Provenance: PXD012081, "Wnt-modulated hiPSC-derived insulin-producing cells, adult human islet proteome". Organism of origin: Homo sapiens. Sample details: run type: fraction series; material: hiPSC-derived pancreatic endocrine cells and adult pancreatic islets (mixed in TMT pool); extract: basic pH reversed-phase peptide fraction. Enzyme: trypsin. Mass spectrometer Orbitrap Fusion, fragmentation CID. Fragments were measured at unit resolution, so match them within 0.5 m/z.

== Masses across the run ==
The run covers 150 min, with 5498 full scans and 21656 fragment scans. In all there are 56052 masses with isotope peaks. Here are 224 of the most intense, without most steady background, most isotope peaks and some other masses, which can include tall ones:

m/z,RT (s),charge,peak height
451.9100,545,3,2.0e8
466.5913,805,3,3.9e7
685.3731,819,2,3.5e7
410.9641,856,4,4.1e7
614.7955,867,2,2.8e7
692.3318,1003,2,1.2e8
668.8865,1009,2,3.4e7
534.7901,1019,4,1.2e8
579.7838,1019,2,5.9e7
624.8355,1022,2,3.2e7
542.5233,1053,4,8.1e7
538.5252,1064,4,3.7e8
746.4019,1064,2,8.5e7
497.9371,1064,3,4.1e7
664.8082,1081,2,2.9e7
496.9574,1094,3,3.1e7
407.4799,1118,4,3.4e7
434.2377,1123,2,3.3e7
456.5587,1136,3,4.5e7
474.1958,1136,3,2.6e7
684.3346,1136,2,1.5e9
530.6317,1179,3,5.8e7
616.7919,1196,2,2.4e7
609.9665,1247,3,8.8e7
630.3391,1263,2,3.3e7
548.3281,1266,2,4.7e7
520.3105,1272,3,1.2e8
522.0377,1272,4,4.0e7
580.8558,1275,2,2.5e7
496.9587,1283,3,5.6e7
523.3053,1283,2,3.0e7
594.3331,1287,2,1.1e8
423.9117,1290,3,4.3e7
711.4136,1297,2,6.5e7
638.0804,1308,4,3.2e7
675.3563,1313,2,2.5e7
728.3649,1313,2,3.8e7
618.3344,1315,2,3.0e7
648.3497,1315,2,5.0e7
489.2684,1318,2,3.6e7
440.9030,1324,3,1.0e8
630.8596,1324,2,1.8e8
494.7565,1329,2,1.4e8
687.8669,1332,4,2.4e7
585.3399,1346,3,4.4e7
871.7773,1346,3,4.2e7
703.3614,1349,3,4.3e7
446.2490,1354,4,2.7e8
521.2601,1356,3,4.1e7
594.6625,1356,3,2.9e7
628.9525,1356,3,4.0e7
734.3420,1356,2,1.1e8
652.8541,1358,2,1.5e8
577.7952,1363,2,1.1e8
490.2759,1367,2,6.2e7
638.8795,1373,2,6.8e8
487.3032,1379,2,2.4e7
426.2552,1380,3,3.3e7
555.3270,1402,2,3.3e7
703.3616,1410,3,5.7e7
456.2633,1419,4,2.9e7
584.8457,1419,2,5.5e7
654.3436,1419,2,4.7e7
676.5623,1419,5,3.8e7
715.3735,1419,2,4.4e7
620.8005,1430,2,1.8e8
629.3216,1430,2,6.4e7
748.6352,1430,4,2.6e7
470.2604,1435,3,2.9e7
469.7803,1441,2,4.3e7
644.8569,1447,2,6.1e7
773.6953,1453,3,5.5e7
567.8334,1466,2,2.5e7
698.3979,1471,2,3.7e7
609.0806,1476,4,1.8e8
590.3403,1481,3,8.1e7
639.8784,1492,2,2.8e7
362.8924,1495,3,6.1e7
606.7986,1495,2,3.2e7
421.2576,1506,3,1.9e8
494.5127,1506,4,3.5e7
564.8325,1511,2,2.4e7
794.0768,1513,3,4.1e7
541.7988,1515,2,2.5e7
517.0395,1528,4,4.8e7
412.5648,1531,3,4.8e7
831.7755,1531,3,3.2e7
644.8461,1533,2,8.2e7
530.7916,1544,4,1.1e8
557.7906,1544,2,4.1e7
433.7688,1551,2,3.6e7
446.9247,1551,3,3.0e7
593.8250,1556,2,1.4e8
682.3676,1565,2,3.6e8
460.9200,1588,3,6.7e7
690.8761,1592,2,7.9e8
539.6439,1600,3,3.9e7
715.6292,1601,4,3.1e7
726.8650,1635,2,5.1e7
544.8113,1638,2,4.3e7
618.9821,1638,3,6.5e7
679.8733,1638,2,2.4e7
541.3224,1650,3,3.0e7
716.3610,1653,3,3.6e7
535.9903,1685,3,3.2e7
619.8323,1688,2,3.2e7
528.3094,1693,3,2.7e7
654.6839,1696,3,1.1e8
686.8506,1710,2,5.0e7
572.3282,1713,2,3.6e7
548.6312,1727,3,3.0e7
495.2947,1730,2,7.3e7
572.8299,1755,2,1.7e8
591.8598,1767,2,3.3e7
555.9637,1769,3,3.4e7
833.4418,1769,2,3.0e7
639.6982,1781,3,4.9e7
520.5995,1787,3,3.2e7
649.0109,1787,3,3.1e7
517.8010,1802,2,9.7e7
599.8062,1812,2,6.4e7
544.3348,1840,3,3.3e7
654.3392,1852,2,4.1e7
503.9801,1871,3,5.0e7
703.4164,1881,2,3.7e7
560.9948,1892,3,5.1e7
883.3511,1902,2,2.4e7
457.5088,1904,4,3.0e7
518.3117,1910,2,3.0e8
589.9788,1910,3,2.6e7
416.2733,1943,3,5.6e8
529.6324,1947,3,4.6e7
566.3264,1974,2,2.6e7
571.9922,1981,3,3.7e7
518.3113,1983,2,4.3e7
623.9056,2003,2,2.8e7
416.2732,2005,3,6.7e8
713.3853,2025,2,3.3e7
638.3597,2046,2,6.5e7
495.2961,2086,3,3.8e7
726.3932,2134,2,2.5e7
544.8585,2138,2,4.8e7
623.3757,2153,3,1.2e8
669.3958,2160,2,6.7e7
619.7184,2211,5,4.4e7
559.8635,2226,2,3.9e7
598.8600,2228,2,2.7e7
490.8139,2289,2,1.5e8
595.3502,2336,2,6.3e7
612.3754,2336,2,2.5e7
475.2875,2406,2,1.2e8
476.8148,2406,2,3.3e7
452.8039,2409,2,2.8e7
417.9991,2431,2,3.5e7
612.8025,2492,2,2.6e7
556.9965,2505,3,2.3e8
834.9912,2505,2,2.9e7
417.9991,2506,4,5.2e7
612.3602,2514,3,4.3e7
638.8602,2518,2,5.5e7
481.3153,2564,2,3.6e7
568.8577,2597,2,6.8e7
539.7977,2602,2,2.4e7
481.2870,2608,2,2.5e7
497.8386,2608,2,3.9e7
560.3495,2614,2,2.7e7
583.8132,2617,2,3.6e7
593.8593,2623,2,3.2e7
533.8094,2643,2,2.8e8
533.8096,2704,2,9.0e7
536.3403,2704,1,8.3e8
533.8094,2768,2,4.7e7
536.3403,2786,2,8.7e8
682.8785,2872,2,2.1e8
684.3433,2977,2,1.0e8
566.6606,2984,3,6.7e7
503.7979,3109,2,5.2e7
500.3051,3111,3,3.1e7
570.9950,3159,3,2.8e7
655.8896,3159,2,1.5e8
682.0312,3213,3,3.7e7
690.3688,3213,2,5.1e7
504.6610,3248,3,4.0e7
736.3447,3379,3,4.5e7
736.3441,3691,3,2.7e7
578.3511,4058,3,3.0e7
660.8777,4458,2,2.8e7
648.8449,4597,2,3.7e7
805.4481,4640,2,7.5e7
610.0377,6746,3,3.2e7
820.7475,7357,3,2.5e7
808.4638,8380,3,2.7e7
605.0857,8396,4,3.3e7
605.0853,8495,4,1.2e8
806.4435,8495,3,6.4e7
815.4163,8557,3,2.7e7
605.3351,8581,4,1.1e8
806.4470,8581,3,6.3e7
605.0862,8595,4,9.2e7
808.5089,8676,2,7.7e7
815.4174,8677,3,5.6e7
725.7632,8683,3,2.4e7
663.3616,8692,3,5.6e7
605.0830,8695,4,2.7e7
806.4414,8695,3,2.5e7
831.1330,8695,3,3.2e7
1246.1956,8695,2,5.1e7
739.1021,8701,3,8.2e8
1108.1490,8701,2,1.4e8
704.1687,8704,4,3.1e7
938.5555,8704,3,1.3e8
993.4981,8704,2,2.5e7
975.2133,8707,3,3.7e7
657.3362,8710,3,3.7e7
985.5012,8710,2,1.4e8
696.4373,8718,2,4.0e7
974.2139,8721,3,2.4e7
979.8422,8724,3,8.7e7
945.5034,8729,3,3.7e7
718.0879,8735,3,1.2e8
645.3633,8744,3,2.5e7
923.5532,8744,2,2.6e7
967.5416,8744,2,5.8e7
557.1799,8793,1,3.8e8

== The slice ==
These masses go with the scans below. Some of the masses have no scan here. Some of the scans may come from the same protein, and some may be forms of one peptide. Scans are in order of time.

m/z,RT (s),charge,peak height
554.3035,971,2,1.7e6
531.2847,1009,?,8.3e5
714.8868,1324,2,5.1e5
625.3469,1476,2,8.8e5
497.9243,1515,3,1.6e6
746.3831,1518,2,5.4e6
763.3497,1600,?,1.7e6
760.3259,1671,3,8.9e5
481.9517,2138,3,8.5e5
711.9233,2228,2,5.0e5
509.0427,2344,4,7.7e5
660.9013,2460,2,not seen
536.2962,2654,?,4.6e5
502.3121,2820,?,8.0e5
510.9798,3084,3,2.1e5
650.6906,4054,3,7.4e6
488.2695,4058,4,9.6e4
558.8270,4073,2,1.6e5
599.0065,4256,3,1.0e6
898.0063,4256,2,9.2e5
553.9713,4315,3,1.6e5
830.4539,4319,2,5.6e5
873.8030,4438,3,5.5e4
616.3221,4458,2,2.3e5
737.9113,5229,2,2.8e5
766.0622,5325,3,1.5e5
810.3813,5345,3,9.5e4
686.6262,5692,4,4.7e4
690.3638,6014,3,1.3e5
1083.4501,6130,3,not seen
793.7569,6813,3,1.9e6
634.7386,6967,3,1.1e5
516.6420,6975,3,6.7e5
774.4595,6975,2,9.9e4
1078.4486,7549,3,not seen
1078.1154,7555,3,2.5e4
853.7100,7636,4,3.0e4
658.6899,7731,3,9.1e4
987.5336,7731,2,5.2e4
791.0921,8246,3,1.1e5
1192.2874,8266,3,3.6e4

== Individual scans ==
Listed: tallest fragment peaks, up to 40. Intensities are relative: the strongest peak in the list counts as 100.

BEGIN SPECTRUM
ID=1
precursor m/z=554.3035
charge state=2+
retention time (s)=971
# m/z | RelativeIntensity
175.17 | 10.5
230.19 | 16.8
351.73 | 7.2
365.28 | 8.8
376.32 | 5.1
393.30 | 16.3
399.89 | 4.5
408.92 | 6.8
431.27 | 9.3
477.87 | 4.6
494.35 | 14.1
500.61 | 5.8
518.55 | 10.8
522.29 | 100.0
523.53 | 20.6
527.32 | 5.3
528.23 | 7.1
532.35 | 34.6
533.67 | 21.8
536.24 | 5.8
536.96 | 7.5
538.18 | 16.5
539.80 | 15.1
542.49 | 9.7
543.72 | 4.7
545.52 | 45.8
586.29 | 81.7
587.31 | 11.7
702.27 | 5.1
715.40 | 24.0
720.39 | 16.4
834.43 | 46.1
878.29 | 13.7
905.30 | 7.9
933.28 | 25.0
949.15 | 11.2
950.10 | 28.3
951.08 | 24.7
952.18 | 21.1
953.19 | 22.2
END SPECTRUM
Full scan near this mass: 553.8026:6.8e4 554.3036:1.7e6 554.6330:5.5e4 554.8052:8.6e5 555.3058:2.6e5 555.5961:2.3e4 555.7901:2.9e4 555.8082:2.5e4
Sequence: (tmt)-YEPTNVR
Certainty: 98%
Interpreted peaks:
  175.17 y1
  365.28 a1
  393.30 b1
  494.35 a2
  522.29 b2
  545.52 parent-H2O^2
  586.29 y5
  587.31 y5 M+1
  702.27 b4-H2O
  715.40 y6
  720.39 b4
  834.43 b5

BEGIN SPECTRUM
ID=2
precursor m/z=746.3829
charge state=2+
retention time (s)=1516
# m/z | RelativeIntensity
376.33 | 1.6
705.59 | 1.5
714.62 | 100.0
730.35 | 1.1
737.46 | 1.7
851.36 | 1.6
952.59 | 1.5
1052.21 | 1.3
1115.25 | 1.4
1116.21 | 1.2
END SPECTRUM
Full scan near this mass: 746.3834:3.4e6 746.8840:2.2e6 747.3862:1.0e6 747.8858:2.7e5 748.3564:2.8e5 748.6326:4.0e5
Sequence: (tmt)-M(ox)YTSC(cam)VEK(tmt)
Certainty: 90%
Interpreted peaks: none

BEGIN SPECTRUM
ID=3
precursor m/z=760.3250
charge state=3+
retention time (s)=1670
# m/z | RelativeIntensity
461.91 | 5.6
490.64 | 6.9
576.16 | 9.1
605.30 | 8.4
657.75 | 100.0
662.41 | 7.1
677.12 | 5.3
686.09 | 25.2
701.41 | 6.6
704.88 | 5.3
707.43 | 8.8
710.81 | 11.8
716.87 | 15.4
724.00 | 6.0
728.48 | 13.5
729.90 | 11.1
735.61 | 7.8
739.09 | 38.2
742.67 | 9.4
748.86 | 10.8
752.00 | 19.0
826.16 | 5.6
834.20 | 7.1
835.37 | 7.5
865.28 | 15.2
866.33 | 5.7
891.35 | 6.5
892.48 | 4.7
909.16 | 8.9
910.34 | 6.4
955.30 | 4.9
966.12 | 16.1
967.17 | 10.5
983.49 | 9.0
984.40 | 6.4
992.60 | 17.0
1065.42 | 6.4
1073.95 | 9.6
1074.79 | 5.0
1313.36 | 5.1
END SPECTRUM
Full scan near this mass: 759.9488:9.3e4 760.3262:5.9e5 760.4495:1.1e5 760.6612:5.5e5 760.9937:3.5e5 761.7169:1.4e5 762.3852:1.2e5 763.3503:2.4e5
Sequence: (tmt)-NM(ox)GGPYGGGNYGPGGSGGSGGYGG
Certainty: 60%
Interpreted peaks:
  605.30 b4
  657.75 b11^2
  686.09 b12^2
  865.28 b6
  866.33 b6 M+1
  909.16 y12
  910.34 y12 M+1
  966.12 y13
  967.17 y13 M+1
  983.49 b21-H2O^2
  992.60 b21^2
  1073.95 b22^2
  1313.36 b11

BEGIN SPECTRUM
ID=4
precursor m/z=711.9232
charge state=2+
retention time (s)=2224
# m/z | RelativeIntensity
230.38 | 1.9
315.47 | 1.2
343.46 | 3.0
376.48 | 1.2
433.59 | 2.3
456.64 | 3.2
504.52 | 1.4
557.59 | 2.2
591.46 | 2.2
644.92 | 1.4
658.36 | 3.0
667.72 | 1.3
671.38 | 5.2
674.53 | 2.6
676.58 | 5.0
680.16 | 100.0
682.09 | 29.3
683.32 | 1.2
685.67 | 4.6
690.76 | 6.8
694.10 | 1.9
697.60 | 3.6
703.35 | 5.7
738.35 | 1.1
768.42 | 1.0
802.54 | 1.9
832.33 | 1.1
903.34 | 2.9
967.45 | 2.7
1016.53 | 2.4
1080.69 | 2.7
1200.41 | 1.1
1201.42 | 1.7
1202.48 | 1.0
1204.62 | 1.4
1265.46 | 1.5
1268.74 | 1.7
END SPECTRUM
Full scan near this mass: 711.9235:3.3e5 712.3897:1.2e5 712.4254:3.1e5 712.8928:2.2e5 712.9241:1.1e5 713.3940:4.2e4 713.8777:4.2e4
Sequence: (tmt)-LLTQM(ox)SAGK(tmt)
Certainty: 90%
Interpreted peaks:
  343.46 b1
  376.48 y1
  433.59 y2
  456.64 b2
  504.52 y3
  557.59 b3
  591.46 y4
  685.67 b4
  703.35 parent-H2O^2
  1080.69 y8

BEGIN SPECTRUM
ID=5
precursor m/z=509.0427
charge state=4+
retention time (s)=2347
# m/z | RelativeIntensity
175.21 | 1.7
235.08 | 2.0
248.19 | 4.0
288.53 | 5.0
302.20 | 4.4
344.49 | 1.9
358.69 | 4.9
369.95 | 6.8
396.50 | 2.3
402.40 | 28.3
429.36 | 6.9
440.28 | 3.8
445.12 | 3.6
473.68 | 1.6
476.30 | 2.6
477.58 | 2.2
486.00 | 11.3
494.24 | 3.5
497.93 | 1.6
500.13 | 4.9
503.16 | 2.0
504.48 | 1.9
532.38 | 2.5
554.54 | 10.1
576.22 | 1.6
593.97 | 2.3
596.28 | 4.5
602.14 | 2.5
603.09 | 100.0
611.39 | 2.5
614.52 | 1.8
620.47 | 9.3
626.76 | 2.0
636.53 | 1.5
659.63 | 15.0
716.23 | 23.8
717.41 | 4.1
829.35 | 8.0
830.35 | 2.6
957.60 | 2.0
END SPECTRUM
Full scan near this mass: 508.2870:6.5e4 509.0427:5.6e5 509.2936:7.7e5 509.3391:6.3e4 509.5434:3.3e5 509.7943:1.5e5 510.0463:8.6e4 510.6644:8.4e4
Sequence: no peptide assigned

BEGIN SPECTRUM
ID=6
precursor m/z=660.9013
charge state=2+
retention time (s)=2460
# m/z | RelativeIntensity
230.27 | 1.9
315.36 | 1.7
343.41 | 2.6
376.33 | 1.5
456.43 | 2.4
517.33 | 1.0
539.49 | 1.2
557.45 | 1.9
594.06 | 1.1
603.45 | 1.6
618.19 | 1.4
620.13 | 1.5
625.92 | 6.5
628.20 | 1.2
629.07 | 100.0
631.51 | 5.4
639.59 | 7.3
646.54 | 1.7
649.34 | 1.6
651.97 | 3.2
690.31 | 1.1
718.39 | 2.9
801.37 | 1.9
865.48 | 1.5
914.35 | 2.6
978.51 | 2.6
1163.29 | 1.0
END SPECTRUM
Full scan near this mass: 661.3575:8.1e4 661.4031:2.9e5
Sequence: (tmt)-ILM(ox)SPSAK(tmt)
Certainty: 90%
Interpreted peaks:
  343.41 b1
  376.33 y1
  456.43 b2
  631.51 y4
  651.97 parent-H2O^2
  718.39 y5
  978.51 y7

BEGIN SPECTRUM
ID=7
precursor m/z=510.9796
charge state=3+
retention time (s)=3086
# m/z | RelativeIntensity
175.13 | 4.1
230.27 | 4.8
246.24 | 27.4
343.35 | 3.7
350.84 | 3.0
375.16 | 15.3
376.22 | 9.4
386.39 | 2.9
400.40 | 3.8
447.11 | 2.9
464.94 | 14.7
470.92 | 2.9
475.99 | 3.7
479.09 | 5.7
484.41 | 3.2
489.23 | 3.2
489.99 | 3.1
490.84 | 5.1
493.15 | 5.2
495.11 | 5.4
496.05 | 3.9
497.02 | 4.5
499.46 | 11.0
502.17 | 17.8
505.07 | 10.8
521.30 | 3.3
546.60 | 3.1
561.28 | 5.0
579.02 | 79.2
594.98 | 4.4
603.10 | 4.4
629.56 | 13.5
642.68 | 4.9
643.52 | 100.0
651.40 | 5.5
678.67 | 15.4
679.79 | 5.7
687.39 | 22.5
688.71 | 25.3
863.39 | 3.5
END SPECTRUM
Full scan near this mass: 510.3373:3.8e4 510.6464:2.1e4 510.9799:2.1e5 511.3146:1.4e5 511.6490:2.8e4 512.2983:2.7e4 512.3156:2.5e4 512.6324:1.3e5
Sequence: (tmt)-LK(tmt)VELDEAR
Certainty: 99%
Interpreted peaks:
  175.13 y1
  246.24 y2
  343.35 b1
  350.84 b2^2
  375.16 y3
  400.40 b3^2
  464.94 b4^2
  505.07 parent-H2O^3
  521.30 b5^2
  579.02 b6^2
  594.98 y8^2
  643.52 b7^2
  678.67 b8^2

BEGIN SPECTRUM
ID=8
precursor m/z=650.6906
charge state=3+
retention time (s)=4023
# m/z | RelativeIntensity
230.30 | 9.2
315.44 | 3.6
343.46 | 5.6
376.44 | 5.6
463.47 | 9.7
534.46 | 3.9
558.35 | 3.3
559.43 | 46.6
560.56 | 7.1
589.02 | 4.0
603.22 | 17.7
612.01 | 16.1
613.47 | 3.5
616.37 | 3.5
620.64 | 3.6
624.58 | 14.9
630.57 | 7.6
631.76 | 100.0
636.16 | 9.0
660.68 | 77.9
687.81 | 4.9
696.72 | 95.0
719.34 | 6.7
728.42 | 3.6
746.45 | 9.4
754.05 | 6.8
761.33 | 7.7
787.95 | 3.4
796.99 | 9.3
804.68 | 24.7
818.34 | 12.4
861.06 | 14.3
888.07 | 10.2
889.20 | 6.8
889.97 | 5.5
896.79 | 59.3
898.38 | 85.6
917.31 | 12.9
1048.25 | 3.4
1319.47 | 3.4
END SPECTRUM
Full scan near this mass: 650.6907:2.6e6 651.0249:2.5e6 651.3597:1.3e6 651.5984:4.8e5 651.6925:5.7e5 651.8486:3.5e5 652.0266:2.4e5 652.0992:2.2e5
Sequence: (tmt)-LTDC(cam)VVMRDPASK(tmt)
Certainty: 99%
Interpreted peaks:
  315.44 a1
  343.46 b1
  376.44 y1
  463.47 y2
  534.46 y3
  559.43 b3
  560.56 b3 M+1
  603.22 b8^2
  613.47 y4-H2O
  616.37 y9^2
  631.76 y4
  660.68 b9^2
  696.72 y10^2
  719.34 b4
  728.42 y5-H2O
  746.45 y5
  754.05 y11^2
  787.95 b12^2
  804.68 y12^2
  818.34 b5
  917.31 b6

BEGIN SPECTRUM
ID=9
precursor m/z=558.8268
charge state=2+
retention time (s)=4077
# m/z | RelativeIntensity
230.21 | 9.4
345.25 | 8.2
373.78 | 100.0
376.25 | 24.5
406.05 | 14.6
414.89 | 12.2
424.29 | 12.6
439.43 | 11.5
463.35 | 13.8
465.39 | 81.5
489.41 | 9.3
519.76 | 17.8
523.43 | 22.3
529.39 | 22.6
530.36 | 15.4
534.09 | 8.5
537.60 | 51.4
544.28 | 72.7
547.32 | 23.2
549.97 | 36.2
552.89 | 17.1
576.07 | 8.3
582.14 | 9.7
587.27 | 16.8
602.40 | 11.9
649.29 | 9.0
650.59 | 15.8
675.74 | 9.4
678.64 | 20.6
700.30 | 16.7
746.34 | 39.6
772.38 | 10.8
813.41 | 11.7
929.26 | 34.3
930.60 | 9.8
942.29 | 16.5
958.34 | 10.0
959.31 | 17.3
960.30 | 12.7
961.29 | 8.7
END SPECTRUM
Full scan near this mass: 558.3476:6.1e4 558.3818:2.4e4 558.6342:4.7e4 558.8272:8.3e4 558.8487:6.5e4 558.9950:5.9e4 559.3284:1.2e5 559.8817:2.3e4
Sequence: (tmt)-DLELLER
Certainty: 90%
Interpreted peaks:
  345.25 b1
  549.97 parent-H2O^2
  587.27 b3
  700.30 b4
  772.38 y6
  813.41 b5
  942.29 b6

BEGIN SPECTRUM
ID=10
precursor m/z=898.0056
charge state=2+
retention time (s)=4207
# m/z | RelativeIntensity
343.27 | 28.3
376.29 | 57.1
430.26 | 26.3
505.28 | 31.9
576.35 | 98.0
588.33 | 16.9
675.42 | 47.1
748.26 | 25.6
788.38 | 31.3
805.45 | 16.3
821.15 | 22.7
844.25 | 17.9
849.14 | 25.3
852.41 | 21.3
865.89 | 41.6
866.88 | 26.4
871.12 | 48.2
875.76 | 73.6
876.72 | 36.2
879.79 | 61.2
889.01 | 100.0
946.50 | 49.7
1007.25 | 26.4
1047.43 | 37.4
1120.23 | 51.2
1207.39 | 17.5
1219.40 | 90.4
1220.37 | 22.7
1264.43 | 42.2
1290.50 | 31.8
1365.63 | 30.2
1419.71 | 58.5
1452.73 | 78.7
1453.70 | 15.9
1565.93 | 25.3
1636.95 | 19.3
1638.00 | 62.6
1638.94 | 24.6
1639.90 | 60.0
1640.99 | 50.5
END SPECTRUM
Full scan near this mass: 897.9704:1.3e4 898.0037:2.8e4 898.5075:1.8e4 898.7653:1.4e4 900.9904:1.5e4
Sequence: (tmt)-LSTGC(cam)TGTLVAEK(tmt)
Certainty: 99%
Interpreted peaks:
  343.27 b1
  376.29 y1
  430.26 b2
  505.28 y2
  576.35 y3
  588.33 b4
  675.42 y4
  748.26 b5
  788.38 y5
  849.14 b6
  889.01 parent-H2O^2
  946.50 y7
  1007.25 b8
  1047.43 y8
  1207.39 y9
  1219.40 b10
  1220.37 b10 M+1
  1264.43 y10
  1290.50 b11
  1365.63 y11
  1419.71 b12
  1452.73 y12
  1453.70 y12 M+1

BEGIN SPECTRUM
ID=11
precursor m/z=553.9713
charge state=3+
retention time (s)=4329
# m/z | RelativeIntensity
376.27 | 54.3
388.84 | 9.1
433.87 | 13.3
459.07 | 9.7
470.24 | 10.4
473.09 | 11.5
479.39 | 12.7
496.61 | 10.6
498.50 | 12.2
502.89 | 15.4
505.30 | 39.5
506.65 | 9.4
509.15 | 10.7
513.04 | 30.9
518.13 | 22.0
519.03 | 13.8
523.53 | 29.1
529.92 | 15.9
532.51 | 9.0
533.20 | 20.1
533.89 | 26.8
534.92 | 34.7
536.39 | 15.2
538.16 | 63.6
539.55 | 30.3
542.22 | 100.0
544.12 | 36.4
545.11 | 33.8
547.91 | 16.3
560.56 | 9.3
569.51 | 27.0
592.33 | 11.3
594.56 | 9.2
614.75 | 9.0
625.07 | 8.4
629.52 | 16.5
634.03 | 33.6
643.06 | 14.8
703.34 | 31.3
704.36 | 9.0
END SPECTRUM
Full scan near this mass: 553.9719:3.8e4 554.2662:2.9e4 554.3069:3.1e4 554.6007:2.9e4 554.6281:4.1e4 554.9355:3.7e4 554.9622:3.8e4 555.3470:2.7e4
Sequence: (tmt)-VQFVYDSSEK(tmt)
Certainty: 90%
Interpreted peaks:
  376.27 y1
  433.87 b5^2
  479.39 y6^2
  505.30 y2
  534.92 b7^2
  592.33 y3
  634.03 b9-H2O^2
  643.06 b9^2
  703.34 b4
  704.36 b4 M+1

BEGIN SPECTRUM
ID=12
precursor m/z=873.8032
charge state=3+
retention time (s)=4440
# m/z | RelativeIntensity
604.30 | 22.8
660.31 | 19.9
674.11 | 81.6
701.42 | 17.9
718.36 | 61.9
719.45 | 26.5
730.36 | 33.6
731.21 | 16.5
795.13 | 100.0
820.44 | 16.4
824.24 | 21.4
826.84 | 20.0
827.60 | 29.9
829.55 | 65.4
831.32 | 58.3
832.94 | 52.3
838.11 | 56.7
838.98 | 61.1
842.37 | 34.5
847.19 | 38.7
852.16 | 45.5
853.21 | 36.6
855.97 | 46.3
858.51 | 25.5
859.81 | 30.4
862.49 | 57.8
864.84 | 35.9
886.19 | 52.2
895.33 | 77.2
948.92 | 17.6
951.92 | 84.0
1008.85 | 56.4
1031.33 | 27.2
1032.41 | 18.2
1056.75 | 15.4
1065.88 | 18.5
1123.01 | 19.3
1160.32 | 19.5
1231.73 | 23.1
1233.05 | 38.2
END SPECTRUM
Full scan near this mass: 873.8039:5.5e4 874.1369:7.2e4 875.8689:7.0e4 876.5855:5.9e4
Sequence: (tmt)-TC(cam)RPSTQSAQIESLLNNNK(tmt)
Certainty: 99%
Interpreted peaks:
  604.30 y3
  674.11 b10^2
  701.42 y10^2
  718.36 y4
  719.45 y4 M+1
  730.36 b11^2
  795.13 b12^2
  831.32 y5 or b5
  838.11 b13^2
  895.33 y14^2 or b14^2
  951.92 b15^2
  1008.85 b16^2
  1031.33 y7
  1032.41 y7 M+1
  1065.88 b17^2
  1123.01 b18^2
  1160.32 y8

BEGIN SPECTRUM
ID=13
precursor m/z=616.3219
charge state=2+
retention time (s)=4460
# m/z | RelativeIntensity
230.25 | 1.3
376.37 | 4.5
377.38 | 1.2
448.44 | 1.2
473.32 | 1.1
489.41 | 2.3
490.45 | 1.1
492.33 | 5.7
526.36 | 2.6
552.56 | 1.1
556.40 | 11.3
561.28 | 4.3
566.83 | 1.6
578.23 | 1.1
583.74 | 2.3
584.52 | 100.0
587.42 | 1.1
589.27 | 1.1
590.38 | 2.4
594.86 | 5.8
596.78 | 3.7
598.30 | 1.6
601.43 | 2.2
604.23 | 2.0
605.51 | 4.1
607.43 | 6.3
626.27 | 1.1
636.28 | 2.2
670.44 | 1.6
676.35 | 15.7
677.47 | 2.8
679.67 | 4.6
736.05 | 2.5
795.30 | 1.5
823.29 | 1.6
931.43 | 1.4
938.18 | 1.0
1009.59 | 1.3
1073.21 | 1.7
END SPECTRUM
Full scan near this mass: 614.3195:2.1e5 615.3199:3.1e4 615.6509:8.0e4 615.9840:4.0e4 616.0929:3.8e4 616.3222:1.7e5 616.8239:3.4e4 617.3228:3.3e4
Sequence: (tmt)-AFIDFM(ox)SR
Certainty: 70%
Interpreted peaks:
  556.40 y4
  561.28 b3
  607.43 parent-H2O^2
  676.35 b4
  677.47 b4 M+1

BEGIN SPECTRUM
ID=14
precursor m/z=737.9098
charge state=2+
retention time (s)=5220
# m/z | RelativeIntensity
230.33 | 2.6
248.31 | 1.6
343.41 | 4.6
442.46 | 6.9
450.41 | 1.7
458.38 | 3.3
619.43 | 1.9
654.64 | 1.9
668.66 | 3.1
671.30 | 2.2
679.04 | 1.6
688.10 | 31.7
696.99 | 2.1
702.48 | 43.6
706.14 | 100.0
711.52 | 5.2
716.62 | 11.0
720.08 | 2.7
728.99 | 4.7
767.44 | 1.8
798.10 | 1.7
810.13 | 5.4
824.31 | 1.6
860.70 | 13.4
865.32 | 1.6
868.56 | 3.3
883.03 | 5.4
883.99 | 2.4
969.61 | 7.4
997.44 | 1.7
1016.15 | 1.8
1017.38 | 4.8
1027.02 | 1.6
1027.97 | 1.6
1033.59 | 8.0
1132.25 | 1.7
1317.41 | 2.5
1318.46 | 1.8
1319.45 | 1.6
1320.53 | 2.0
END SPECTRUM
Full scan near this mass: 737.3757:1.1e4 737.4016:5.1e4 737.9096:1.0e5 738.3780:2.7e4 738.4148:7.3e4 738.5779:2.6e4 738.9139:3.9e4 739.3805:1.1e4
Sequence: (tmt)-LVPEVM(ox)LSGER
Certainty: 90%
Interpreted peaks:
  343.41 b1
  442.46 b2
  668.66 b4
  728.99 parent-H2O^2
  1033.59 y9

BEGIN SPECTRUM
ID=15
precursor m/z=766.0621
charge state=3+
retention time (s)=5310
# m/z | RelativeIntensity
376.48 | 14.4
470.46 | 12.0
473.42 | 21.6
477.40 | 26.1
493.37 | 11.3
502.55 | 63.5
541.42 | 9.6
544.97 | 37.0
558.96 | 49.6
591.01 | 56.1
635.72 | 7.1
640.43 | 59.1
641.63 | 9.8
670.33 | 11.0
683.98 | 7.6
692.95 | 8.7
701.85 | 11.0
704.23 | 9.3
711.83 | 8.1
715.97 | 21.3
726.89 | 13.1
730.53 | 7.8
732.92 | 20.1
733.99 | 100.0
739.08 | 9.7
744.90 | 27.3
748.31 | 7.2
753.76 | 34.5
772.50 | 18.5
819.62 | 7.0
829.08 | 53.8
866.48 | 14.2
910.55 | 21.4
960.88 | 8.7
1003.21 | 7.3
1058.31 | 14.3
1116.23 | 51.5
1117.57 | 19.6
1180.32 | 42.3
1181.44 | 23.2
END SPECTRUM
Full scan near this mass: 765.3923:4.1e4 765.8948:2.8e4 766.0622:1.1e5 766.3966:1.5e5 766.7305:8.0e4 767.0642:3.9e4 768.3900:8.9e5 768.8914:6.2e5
Sequence: (tmt)-TGDHTM(ox)DIPGC(cam)LLYTK(tmt)
Certainty: 98%
Interpreted peaks:
  376.48 y1
  477.40 y2
  502.55 b7^2
  558.96 b8^2
  591.01 y8^2
  635.72 b10^2
  640.43 y3 or b4
  715.97 b11^2
  753.76 y4
  772.50 b12^2
  829.08 y12^2 or b13^2
  866.48 y5
  910.55 b14^2
  960.88 b15^2

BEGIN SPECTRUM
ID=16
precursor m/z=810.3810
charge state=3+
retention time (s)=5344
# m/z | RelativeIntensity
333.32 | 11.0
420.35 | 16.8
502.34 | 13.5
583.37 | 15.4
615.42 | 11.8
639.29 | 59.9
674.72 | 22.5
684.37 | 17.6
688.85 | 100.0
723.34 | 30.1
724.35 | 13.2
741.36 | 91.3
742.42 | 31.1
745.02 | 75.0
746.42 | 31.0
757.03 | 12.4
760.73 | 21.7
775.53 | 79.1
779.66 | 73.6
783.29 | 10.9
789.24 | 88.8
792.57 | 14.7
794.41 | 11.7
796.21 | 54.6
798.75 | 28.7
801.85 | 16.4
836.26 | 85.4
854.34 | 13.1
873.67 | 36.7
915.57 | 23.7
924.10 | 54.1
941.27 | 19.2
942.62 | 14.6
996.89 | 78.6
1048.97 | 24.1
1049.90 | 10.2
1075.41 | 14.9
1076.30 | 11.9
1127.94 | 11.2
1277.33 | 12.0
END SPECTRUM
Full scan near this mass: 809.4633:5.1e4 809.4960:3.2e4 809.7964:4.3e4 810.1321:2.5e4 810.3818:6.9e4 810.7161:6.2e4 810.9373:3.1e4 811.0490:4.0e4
Sequence: (tmt)-QQEC(cam)PEC(cam)DVLSLGTYSASR
Certainty: 99%
Interpreted peaks:
  333.32 y3
  420.35 y4
  583.37 y5
  615.42 b3
  684.37 y6
  741.36 y7
  742.42 y7 M+1
  745.02 b10^2
  775.53 b4
  779.66 y14^2
  836.26 b12-H2O^2
  854.34 y8
  873.67 b13^2
  924.10 b14^2
  1048.97 b16^2
  1127.94 b18^2

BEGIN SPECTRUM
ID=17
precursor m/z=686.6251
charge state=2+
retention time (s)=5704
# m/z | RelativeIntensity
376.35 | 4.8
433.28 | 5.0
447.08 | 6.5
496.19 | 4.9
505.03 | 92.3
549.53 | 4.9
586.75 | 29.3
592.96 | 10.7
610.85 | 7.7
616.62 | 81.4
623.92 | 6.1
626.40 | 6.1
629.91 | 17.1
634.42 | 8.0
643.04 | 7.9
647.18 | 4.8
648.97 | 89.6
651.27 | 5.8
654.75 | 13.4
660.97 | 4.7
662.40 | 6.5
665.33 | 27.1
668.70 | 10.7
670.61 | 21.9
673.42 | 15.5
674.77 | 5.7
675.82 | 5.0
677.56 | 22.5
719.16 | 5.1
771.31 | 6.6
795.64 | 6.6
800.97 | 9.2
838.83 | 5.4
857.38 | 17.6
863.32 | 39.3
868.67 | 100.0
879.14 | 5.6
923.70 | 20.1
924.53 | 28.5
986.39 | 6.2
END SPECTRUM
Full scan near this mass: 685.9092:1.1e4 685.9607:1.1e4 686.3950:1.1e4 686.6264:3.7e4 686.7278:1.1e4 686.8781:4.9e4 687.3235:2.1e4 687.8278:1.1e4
Sequence: not identified

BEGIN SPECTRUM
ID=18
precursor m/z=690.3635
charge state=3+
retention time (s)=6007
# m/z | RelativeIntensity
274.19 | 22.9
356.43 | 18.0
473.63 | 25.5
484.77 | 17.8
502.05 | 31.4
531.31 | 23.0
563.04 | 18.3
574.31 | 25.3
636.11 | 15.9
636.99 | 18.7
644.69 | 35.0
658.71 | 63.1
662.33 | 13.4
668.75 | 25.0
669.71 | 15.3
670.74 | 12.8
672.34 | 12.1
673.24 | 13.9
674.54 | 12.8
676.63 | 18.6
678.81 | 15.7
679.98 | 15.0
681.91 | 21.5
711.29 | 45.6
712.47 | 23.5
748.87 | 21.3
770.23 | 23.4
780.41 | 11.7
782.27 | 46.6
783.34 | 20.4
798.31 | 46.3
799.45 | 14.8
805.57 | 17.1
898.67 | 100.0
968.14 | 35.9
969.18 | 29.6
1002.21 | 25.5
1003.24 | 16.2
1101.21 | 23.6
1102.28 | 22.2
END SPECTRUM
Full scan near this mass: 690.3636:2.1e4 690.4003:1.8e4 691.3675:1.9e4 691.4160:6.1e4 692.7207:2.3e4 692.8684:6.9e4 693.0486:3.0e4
Sequence: (tmt)-ATEPGLFGVWAHNGEVR
Certainty: 99%
Interpreted peaks:
  274.19 y2
  356.43 y9^3 or y6^2
  484.77 y8^2
  502.05 b8^2
  531.31 b3
  563.04 y10^2
  574.31 y5
  636.11 y11^2
  644.69 b10^2
  711.29 y6
  712.47 y6 M+1
  748.87 b12^2
  770.23 y14^2 or a6
  780.41 b6-H2O
  782.27 y7
  783.34 y7 M+1
  798.31 b6
  799.45 b6 M+1
  805.57 b13^2
  898.67 b15^2
  968.14 y8

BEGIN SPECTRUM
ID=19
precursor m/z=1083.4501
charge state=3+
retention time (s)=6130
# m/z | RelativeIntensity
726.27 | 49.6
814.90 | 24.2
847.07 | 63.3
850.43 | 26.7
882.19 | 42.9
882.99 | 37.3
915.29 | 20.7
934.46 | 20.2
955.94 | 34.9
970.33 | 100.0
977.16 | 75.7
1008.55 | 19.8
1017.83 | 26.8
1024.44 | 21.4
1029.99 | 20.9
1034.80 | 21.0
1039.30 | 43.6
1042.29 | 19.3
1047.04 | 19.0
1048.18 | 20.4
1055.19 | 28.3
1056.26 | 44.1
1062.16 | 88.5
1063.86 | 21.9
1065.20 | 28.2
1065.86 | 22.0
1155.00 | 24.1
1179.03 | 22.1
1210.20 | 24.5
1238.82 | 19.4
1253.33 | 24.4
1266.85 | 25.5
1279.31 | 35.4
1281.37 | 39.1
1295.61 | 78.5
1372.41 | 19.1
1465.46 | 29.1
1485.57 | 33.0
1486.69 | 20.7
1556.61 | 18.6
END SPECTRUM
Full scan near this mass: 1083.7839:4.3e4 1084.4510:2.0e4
Sequence: (tmt)-DM(ox)M(ox)ANFHLNDLEAPHEDDAEGEGEWD
Certainty: 90%
Interpreted peaks:
  726.27 b10^2
  847.07 b12^2 or y22^3
  882.19 b13^2
  915.29 b22^3
  977.16 b24^3
  1039.30 b25^3
  1055.19 b16-H2O^2
  1063.86 b16^2
  1179.03 b18^2
  1279.31 b20^2
  1372.41 b22^2
  1465.46 b24^2
  1485.57 y13
  1486.69 y13 M+1
  1556.61 y14

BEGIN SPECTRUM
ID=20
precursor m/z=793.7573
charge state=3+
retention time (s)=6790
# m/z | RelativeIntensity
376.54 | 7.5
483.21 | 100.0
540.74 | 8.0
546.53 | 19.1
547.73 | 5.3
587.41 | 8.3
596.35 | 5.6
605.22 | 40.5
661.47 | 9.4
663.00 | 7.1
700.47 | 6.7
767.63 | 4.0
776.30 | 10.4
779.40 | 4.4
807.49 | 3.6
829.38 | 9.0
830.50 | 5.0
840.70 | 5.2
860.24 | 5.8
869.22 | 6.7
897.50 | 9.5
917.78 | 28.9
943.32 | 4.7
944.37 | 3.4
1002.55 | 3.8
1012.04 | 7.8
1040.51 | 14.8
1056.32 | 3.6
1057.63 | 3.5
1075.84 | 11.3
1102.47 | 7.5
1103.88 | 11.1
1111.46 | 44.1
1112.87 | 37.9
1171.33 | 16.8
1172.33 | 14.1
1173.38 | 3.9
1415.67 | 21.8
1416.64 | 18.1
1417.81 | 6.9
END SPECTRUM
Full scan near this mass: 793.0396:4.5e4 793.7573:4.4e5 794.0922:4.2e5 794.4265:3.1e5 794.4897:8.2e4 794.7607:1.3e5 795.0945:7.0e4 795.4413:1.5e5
Sequence: (tmt)-AGTQIENIDEDFRDGLK(tmt)
Certainty: 99%
Interpreted peaks:
  376.54 y1
  483.21 y6^2
  540.74 y7^2
  546.53 y3
  547.73 y3 M+1
  587.41 b4
  605.22 y8^2
  661.47 y4
  700.47 b5
  776.30 y11^2
  829.38 b6
  830.50 b6 M+1
  840.70 y12^2
  860.24 b13^2
  917.78 b14^2
  1040.51 y16^2
  1415.67 b11
  1416.64 b11 M+1

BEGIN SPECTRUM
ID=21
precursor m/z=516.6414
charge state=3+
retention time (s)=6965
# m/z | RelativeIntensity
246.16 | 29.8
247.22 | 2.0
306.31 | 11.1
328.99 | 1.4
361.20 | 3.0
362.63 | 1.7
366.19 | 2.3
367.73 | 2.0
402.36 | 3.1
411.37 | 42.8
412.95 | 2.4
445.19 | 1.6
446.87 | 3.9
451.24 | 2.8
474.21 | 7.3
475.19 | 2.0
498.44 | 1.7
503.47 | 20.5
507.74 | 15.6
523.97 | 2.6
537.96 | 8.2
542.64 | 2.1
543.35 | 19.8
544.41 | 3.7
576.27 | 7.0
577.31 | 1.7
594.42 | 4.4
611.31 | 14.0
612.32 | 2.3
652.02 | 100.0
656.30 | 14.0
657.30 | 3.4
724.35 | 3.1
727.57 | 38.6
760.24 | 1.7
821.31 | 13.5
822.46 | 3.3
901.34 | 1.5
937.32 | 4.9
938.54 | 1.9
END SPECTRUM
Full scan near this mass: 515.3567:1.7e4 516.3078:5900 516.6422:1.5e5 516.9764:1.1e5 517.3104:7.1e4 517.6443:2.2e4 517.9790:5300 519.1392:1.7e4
Sequence: (tmt)-VVDLAPLHLDAR
Certainty: 99%
Interpreted peaks:
  246.16 y2
  306.31 y5^2
  361.20 y3
  402.36 y7-H2O^2
  411.37 y7^2
  412.95 b6^2
  446.87 y8^2
  474.21 y4
  475.19 y4 M+1
  503.47 y9^2
  537.96 b8^2
  543.35 b3
  544.41 b3 M+1
  594.42 b9^2
  611.31 y5
  612.32 y5 M+1
  652.02 b10^2
  656.30 b4
  657.30 b4 M+1
  724.35 y6
  727.57 b5
  821.31 y7
  822.46 y7 M+1

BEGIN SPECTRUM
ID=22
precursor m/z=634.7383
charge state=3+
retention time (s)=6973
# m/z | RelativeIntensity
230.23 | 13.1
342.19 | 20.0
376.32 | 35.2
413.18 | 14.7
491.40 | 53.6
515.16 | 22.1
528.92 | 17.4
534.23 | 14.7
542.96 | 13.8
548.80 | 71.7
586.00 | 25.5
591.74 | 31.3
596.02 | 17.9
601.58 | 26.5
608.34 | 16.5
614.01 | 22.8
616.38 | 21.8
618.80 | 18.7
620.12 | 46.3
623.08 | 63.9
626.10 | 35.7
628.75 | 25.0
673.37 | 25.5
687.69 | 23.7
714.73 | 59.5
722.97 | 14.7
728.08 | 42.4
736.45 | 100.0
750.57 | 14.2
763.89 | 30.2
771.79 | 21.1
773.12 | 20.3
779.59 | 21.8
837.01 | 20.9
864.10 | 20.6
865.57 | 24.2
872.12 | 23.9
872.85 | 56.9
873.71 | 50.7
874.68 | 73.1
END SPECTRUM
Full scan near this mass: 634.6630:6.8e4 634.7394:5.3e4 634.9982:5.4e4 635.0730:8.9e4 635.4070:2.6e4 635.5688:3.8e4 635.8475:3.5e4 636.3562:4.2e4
Sequence: (tmt)-DLASVNNLLK(tmt)K(tmt)
Certainty: 99%
Interpreted peaks:
  376.32 y1
  528.92 b8^2
  616.38 b4
  628.75 parent-H2O^3
  687.69 y8^2
  722.97 y9^2
  763.89 b10^2
  779.59 y10^2

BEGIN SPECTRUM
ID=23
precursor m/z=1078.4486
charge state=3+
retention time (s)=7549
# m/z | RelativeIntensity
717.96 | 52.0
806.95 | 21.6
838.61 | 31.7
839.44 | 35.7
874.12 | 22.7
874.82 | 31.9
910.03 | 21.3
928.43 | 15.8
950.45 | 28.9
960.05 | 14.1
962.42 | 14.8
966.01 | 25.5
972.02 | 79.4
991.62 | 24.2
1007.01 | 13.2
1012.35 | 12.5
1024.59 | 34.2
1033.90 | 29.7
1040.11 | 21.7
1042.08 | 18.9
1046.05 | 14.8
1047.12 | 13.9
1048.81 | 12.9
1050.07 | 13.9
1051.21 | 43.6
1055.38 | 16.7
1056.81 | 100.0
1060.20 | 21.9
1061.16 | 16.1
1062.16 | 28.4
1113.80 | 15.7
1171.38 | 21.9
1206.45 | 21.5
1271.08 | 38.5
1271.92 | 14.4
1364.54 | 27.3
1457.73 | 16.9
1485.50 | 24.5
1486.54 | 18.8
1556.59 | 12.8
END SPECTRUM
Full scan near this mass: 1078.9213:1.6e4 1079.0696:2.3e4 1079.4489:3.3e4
Sequence: (tmt)-DM(ox)MANFHLNDLEAPHEDDAEGEGEWD picked at isotope +1
Certainty: 50%
Runners-up: (tmt)-DM(ox)MAN(deam)FHLNDLEAPHEDDAEGEGEWD (confidence 10%); (tmt)-DMM(ox)ANFHLN(deam)DLEAPHEDDAEGEGEWD (confidence 10%); (tmt)-DM(ox)MANFHLN(deam)DLEAPHEDDAEGEGEWD (confidence 10%)
Interpreted peaks, taking the likeliest candidate:
  717.96 b10^2
  874.82 b13^2
  910.03 b22^3
  972.02 b24^3
  991.62 b15^2
  1033.90 b25^3
  1062.16 y19-H2O^2
  1113.80 b17^2
  1171.38 b18^2
  1206.45 b19^2
  1271.08 b20^2
  1364.54 b22^2
  1485.50 y13
  1486.54 y13 M+1
  1556.59 y14

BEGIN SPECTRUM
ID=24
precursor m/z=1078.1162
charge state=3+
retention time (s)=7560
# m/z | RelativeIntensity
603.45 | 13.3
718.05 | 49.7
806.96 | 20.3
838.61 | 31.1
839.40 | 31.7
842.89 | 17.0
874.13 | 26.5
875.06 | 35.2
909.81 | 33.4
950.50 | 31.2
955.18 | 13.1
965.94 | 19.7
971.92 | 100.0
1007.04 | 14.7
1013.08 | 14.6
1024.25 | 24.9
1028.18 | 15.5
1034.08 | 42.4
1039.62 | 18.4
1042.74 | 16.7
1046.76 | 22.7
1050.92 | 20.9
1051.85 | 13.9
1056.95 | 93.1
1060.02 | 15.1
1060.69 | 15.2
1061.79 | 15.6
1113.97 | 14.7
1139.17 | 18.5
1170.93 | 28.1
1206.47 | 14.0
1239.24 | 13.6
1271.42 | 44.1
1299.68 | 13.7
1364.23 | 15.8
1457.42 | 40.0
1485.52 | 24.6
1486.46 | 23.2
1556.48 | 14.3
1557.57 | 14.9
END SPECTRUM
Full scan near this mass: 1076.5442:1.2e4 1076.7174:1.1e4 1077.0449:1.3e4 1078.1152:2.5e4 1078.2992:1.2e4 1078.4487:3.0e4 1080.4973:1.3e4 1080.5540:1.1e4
Relative to scan 19, the neutral mass is about 16.00 Da lighter. The peaks in common include that scan's y13 and y14. Shifted by that mass, divided by the ion's charge: scan 19's b10^2 to 718.05, b18^2 to 1170.93, b20^2 to 1271.42, b22^2 to 1364.23, b22^3 to 909.81.
Sequence: (tmt)-DMM(ox)ANFHLNDLEAPHEDDAEGEGEWD
Certainty: 55%
Runners-up: (tmt)-DM(ox)MANFHLNDLEAPHEDDAEGEGEWD (confidence 45%)
Interpreted peaks, taking the likeliest candidate:
  603.45 b8^2
  718.05 b10^2
  909.81 b22^3
  971.92 b24^3
  1034.08 b25^3
  1113.97 b17^2
  1170.93 b18^2
  1206.47 b19^2
  1271.42 b20^2
  1299.68 b21^2
  1364.23 b22^2
  1457.42 b24^2
  1485.52 y13
  1486.46 y13 M+1
  1556.48 y14
  1557.57 y14 M+1

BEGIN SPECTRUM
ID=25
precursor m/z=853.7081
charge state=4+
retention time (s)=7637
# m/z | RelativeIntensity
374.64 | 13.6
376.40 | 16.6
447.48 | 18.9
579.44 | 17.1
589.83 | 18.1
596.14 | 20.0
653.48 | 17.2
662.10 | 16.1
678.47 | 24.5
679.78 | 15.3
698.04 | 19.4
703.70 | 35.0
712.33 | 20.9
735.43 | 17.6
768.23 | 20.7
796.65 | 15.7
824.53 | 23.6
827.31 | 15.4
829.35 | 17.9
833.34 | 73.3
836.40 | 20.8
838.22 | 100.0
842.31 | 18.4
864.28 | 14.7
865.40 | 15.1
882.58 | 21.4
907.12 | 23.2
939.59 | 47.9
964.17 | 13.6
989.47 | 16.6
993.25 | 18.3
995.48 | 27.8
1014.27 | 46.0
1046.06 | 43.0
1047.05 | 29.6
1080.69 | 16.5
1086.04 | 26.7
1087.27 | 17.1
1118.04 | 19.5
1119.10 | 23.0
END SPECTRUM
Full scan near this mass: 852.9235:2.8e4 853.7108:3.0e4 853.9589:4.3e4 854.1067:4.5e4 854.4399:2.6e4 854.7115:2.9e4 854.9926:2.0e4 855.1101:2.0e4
Sequence: (tmt)-SVYVGEETNITLNDLK(tmt)PAM(ox)DYHAK(tmt)
Certainty: 99%
Interpreted peaks:
  376.40 y1
  447.48 y2
  579.44 b3
  678.47 b4
  698.04 y14^3
  735.43 b5
  824.53 y10^2
  989.47 b22^3
  995.48 y13^2
  1046.06 y14^2
  1080.69 y7
  1118.04 b16^2

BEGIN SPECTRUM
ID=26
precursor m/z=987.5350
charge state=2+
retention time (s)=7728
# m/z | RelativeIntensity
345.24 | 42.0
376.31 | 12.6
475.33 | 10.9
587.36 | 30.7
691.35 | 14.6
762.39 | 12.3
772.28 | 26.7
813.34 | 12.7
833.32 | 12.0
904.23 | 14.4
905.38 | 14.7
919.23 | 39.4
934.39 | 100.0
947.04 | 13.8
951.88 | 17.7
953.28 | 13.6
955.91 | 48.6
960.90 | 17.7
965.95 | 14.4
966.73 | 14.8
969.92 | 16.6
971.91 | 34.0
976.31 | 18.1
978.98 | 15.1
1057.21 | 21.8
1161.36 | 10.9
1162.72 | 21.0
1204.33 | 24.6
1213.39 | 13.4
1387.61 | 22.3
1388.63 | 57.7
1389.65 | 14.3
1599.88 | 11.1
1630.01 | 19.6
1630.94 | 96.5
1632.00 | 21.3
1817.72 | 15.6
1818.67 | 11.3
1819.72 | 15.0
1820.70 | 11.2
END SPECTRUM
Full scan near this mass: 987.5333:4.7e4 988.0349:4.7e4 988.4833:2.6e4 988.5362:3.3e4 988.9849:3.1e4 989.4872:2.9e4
Sequence: (tmt)-N(deam)LEPEWAAAASEVK(tmt)
Certainty: 98%
Interpreted peaks:
  345.24 b1
  376.31 y1
  475.33 y2
  587.36 b3
  691.35 y4
  762.39 y5
  813.34 b5
  833.32 y6
  1387.61 y11
  1630.01 y13

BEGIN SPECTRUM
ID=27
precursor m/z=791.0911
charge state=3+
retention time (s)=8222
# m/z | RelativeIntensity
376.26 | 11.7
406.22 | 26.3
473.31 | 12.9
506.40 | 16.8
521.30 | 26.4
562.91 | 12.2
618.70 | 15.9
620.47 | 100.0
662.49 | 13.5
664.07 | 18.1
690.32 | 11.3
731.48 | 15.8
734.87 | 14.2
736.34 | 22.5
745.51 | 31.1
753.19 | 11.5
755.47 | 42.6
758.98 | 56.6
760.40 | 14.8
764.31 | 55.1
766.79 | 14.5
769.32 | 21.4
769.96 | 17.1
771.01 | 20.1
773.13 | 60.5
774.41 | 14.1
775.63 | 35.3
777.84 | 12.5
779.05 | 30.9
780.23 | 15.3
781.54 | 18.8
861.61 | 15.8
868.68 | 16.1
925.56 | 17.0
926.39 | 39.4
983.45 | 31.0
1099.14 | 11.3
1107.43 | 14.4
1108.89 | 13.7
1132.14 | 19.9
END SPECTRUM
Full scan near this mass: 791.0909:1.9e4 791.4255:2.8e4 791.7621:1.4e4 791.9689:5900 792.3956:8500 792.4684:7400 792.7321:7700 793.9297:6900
Sequence: (tmt)-DLK(tmt)PVLDSYVFN(deam)DGSSR
Certainty: 95%
Interpreted peaks:
  406.22 y4
  506.40 b5^2
  521.30 y5
  562.91 b6^2
  620.47 b7^2
  664.07 b8^2
  745.51 b9^2
  779.05 y14^2
  868.68 b11^2
  926.39 b12^2
  983.45 b13^2
  1099.14 b16^2

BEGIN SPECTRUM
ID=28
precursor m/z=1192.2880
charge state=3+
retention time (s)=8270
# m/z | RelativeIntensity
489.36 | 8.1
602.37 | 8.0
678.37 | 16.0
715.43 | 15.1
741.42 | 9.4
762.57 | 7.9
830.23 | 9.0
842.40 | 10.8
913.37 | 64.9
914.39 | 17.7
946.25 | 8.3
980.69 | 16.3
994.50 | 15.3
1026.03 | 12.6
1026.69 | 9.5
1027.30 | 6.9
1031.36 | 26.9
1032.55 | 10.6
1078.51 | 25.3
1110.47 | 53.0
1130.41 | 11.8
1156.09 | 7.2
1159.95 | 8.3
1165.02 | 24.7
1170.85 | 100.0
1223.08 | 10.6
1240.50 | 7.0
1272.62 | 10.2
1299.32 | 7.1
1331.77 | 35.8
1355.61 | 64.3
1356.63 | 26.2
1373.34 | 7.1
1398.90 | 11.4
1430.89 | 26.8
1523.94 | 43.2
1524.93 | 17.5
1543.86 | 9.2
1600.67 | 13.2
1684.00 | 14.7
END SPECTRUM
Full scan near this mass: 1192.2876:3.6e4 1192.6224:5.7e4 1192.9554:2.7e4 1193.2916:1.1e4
Sequence: (tmt)-RLLEGDGGPNTGGM(ox)GAYC(cam)PAPQVSNDLLLK(tmt)
Certainty: 90%
Interpreted peaks:
  489.36 y2
  602.37 y3
  678.37 y10^2
  715.43 y4
  741.42 b4
  762.57 y12^2
  830.23 y5
  842.40 y13^2
  913.37 b6
  914.39 b6 M+1
  946.25 b17^2
  1026.69 b18^2
  1027.30 b8
  1031.36 y7
  1032.55 y7 M+1
  1110.47 b20^2
  1130.41 y8
  1159.95 y20-H2O^2
  1223.08 b22^2
  1240.50 y9-H2O
  1272.62 b23^2
  1331.77 y24^2
  1355.61 y10
  1356.63 y10 M+1
  1373.34 b25^2
  1430.89 b26^2
  1523.94 y12
  1524.93 y12 M+1
  1543.86 b28^2
  1600.67 b14
  1684.00 y13

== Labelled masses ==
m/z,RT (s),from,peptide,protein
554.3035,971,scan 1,(tmt)-YEPTNVR,GTF3C3
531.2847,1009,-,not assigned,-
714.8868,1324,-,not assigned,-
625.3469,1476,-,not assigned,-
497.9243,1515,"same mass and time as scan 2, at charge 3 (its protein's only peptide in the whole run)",(tmt)-M(ox)YTSC(cam)VEK(tmt),UQCC1 (rests on one peptide)
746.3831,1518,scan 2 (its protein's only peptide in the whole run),(tmt)-M(ox)YTSC(cam)VEK(tmt),UQCC1 (rests on one peptide)
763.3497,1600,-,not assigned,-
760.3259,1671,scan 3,(tmt)-NM(ox)GGPYGGGNYGPGGSGGSGGYGG (uncertain),"HNRNPA2B1, if the peptide is right"
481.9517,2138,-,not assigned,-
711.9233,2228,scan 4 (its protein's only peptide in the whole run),(tmt)-LLTQM(ox)SAGK(tmt),TRAPPC6B (rests on one peptide)
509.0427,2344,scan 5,not assigned,-
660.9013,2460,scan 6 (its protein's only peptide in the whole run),(tmt)-ILM(ox)SPSAK(tmt),INPP5A (rests on one peptide)
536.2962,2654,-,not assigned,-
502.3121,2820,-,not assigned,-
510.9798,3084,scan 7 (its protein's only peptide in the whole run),(tmt)-LK(tmt)VELDEAR,SPDL1 (rests on one peptide)
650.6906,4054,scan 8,(tmt)-LTDC(cam)VVMRDPASK(tmt),HNRNPA2B1
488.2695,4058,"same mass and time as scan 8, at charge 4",(tmt)-LTDC(cam)VVMRDPASK(tmt),HNRNPA2B1
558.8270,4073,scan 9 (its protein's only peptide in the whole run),(tmt)-DLELLER,SOS2 (rests on one peptide)
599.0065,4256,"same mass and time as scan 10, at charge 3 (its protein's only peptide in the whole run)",(tmt)-LSTGC(cam)TGTLVAEK(tmt),PRSS23 (rests on one peptide)
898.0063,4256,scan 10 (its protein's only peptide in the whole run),(tmt)-LSTGC(cam)TGTLVAEK(tmt),PRSS23 (rests on one peptide)
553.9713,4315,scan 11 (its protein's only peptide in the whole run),(tmt)-VQFVYDSSEK(tmt),LAMP5 (rests on one peptide)
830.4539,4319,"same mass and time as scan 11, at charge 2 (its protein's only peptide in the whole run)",(tmt)-VQFVYDSSEK(tmt),LAMP5 (rests on one peptide)
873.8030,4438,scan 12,(tmt)-TC(cam)RPSTQSAQIESLLNNNK(tmt),MGAT2
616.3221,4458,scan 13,(tmt)-AFIDFM(ox)SR (uncertain),"ACTN4 (or a close relative), if the peptide is right"
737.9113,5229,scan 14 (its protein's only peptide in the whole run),(tmt)-LVPEVM(ox)LSGER,ITGA7 (rests on one peptide)
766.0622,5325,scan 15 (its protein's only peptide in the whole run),(tmt)-TGDHTM(ox)DIPGC(cam)LLYTK(tmt),QTRT2 (rests on one peptide)
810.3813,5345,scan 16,(tmt)-QQEC(cam)PEC(cam)DVLSLGTYSASR,MGAT2
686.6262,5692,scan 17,not assigned,-
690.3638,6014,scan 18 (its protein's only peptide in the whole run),(tmt)-ATEPGLFGVWAHNGEVR,PCDHB15 (or a close relative) (rests on one peptide)
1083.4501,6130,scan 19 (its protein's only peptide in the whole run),(tmt)-DM(ox)M(ox)ANFHLNDLEAPHEDDAEGEGEWD,TCF25 (rests on one peptide)
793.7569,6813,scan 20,(tmt)-AGTQIENIDEDFRDGLK(tmt),ACTN4
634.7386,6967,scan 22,(tmt)-DLASVNNLLK(tmt)K(tmt),SPTAN1
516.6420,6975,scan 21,(tmt)-VVDLAPLHLDAR,GTF3C3
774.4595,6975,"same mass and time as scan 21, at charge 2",(tmt)-VVDLAPLHLDAR,GTF3C3
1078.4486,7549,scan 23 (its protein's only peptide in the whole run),(tmt)-DM(ox)MANFHLNDLEAPHEDDAEGEGEWD picked at isotope +1 (uncertain),"TCF25, if the peptide is right (rests on one peptide)"
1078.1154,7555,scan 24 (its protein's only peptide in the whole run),(tmt)-DMM(ox)ANFHLNDLEAPHEDDAEGEGEWD (site uncertain),TCF25 (rests on one peptide)
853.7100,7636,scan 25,(tmt)-SVYVGEETNITLNDLK(tmt)PAM(ox)DYHAK(tmt),FNDC3A
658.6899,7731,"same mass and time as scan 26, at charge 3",(tmt)-N(deam)LEPEWAAAASEVK(tmt),PDIA6
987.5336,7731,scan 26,(tmt)-N(deam)LEPEWAAAASEVK(tmt),PDIA6
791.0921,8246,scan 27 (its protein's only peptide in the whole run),(tmt)-DLK(tmt)PVLDSYVFN(deam)DGSSR,TSG101 (rests on one peptide)
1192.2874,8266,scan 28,(tmt)-RLLEGDGGPNTGGM(ox)GAYC(cam)PAPQVSNDLLLK(tmt),GART

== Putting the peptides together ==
- Scans 1 and 21: 2 peptides of General transcription factor 3C polypeptide 3 (GTF3C3, Q9Y5Q9). These scans cover residues 246-252 and 482-493 of its 886 residues.
- Scans 12 and 16: 2 peptides of Alpha-1,6-mannosyl-glycoprotein 2-beta-N-acetylglucosaminyltransferase (MGAT2, Q10469). These scans cover residues 280-298 and 385-403 of its 447 residues.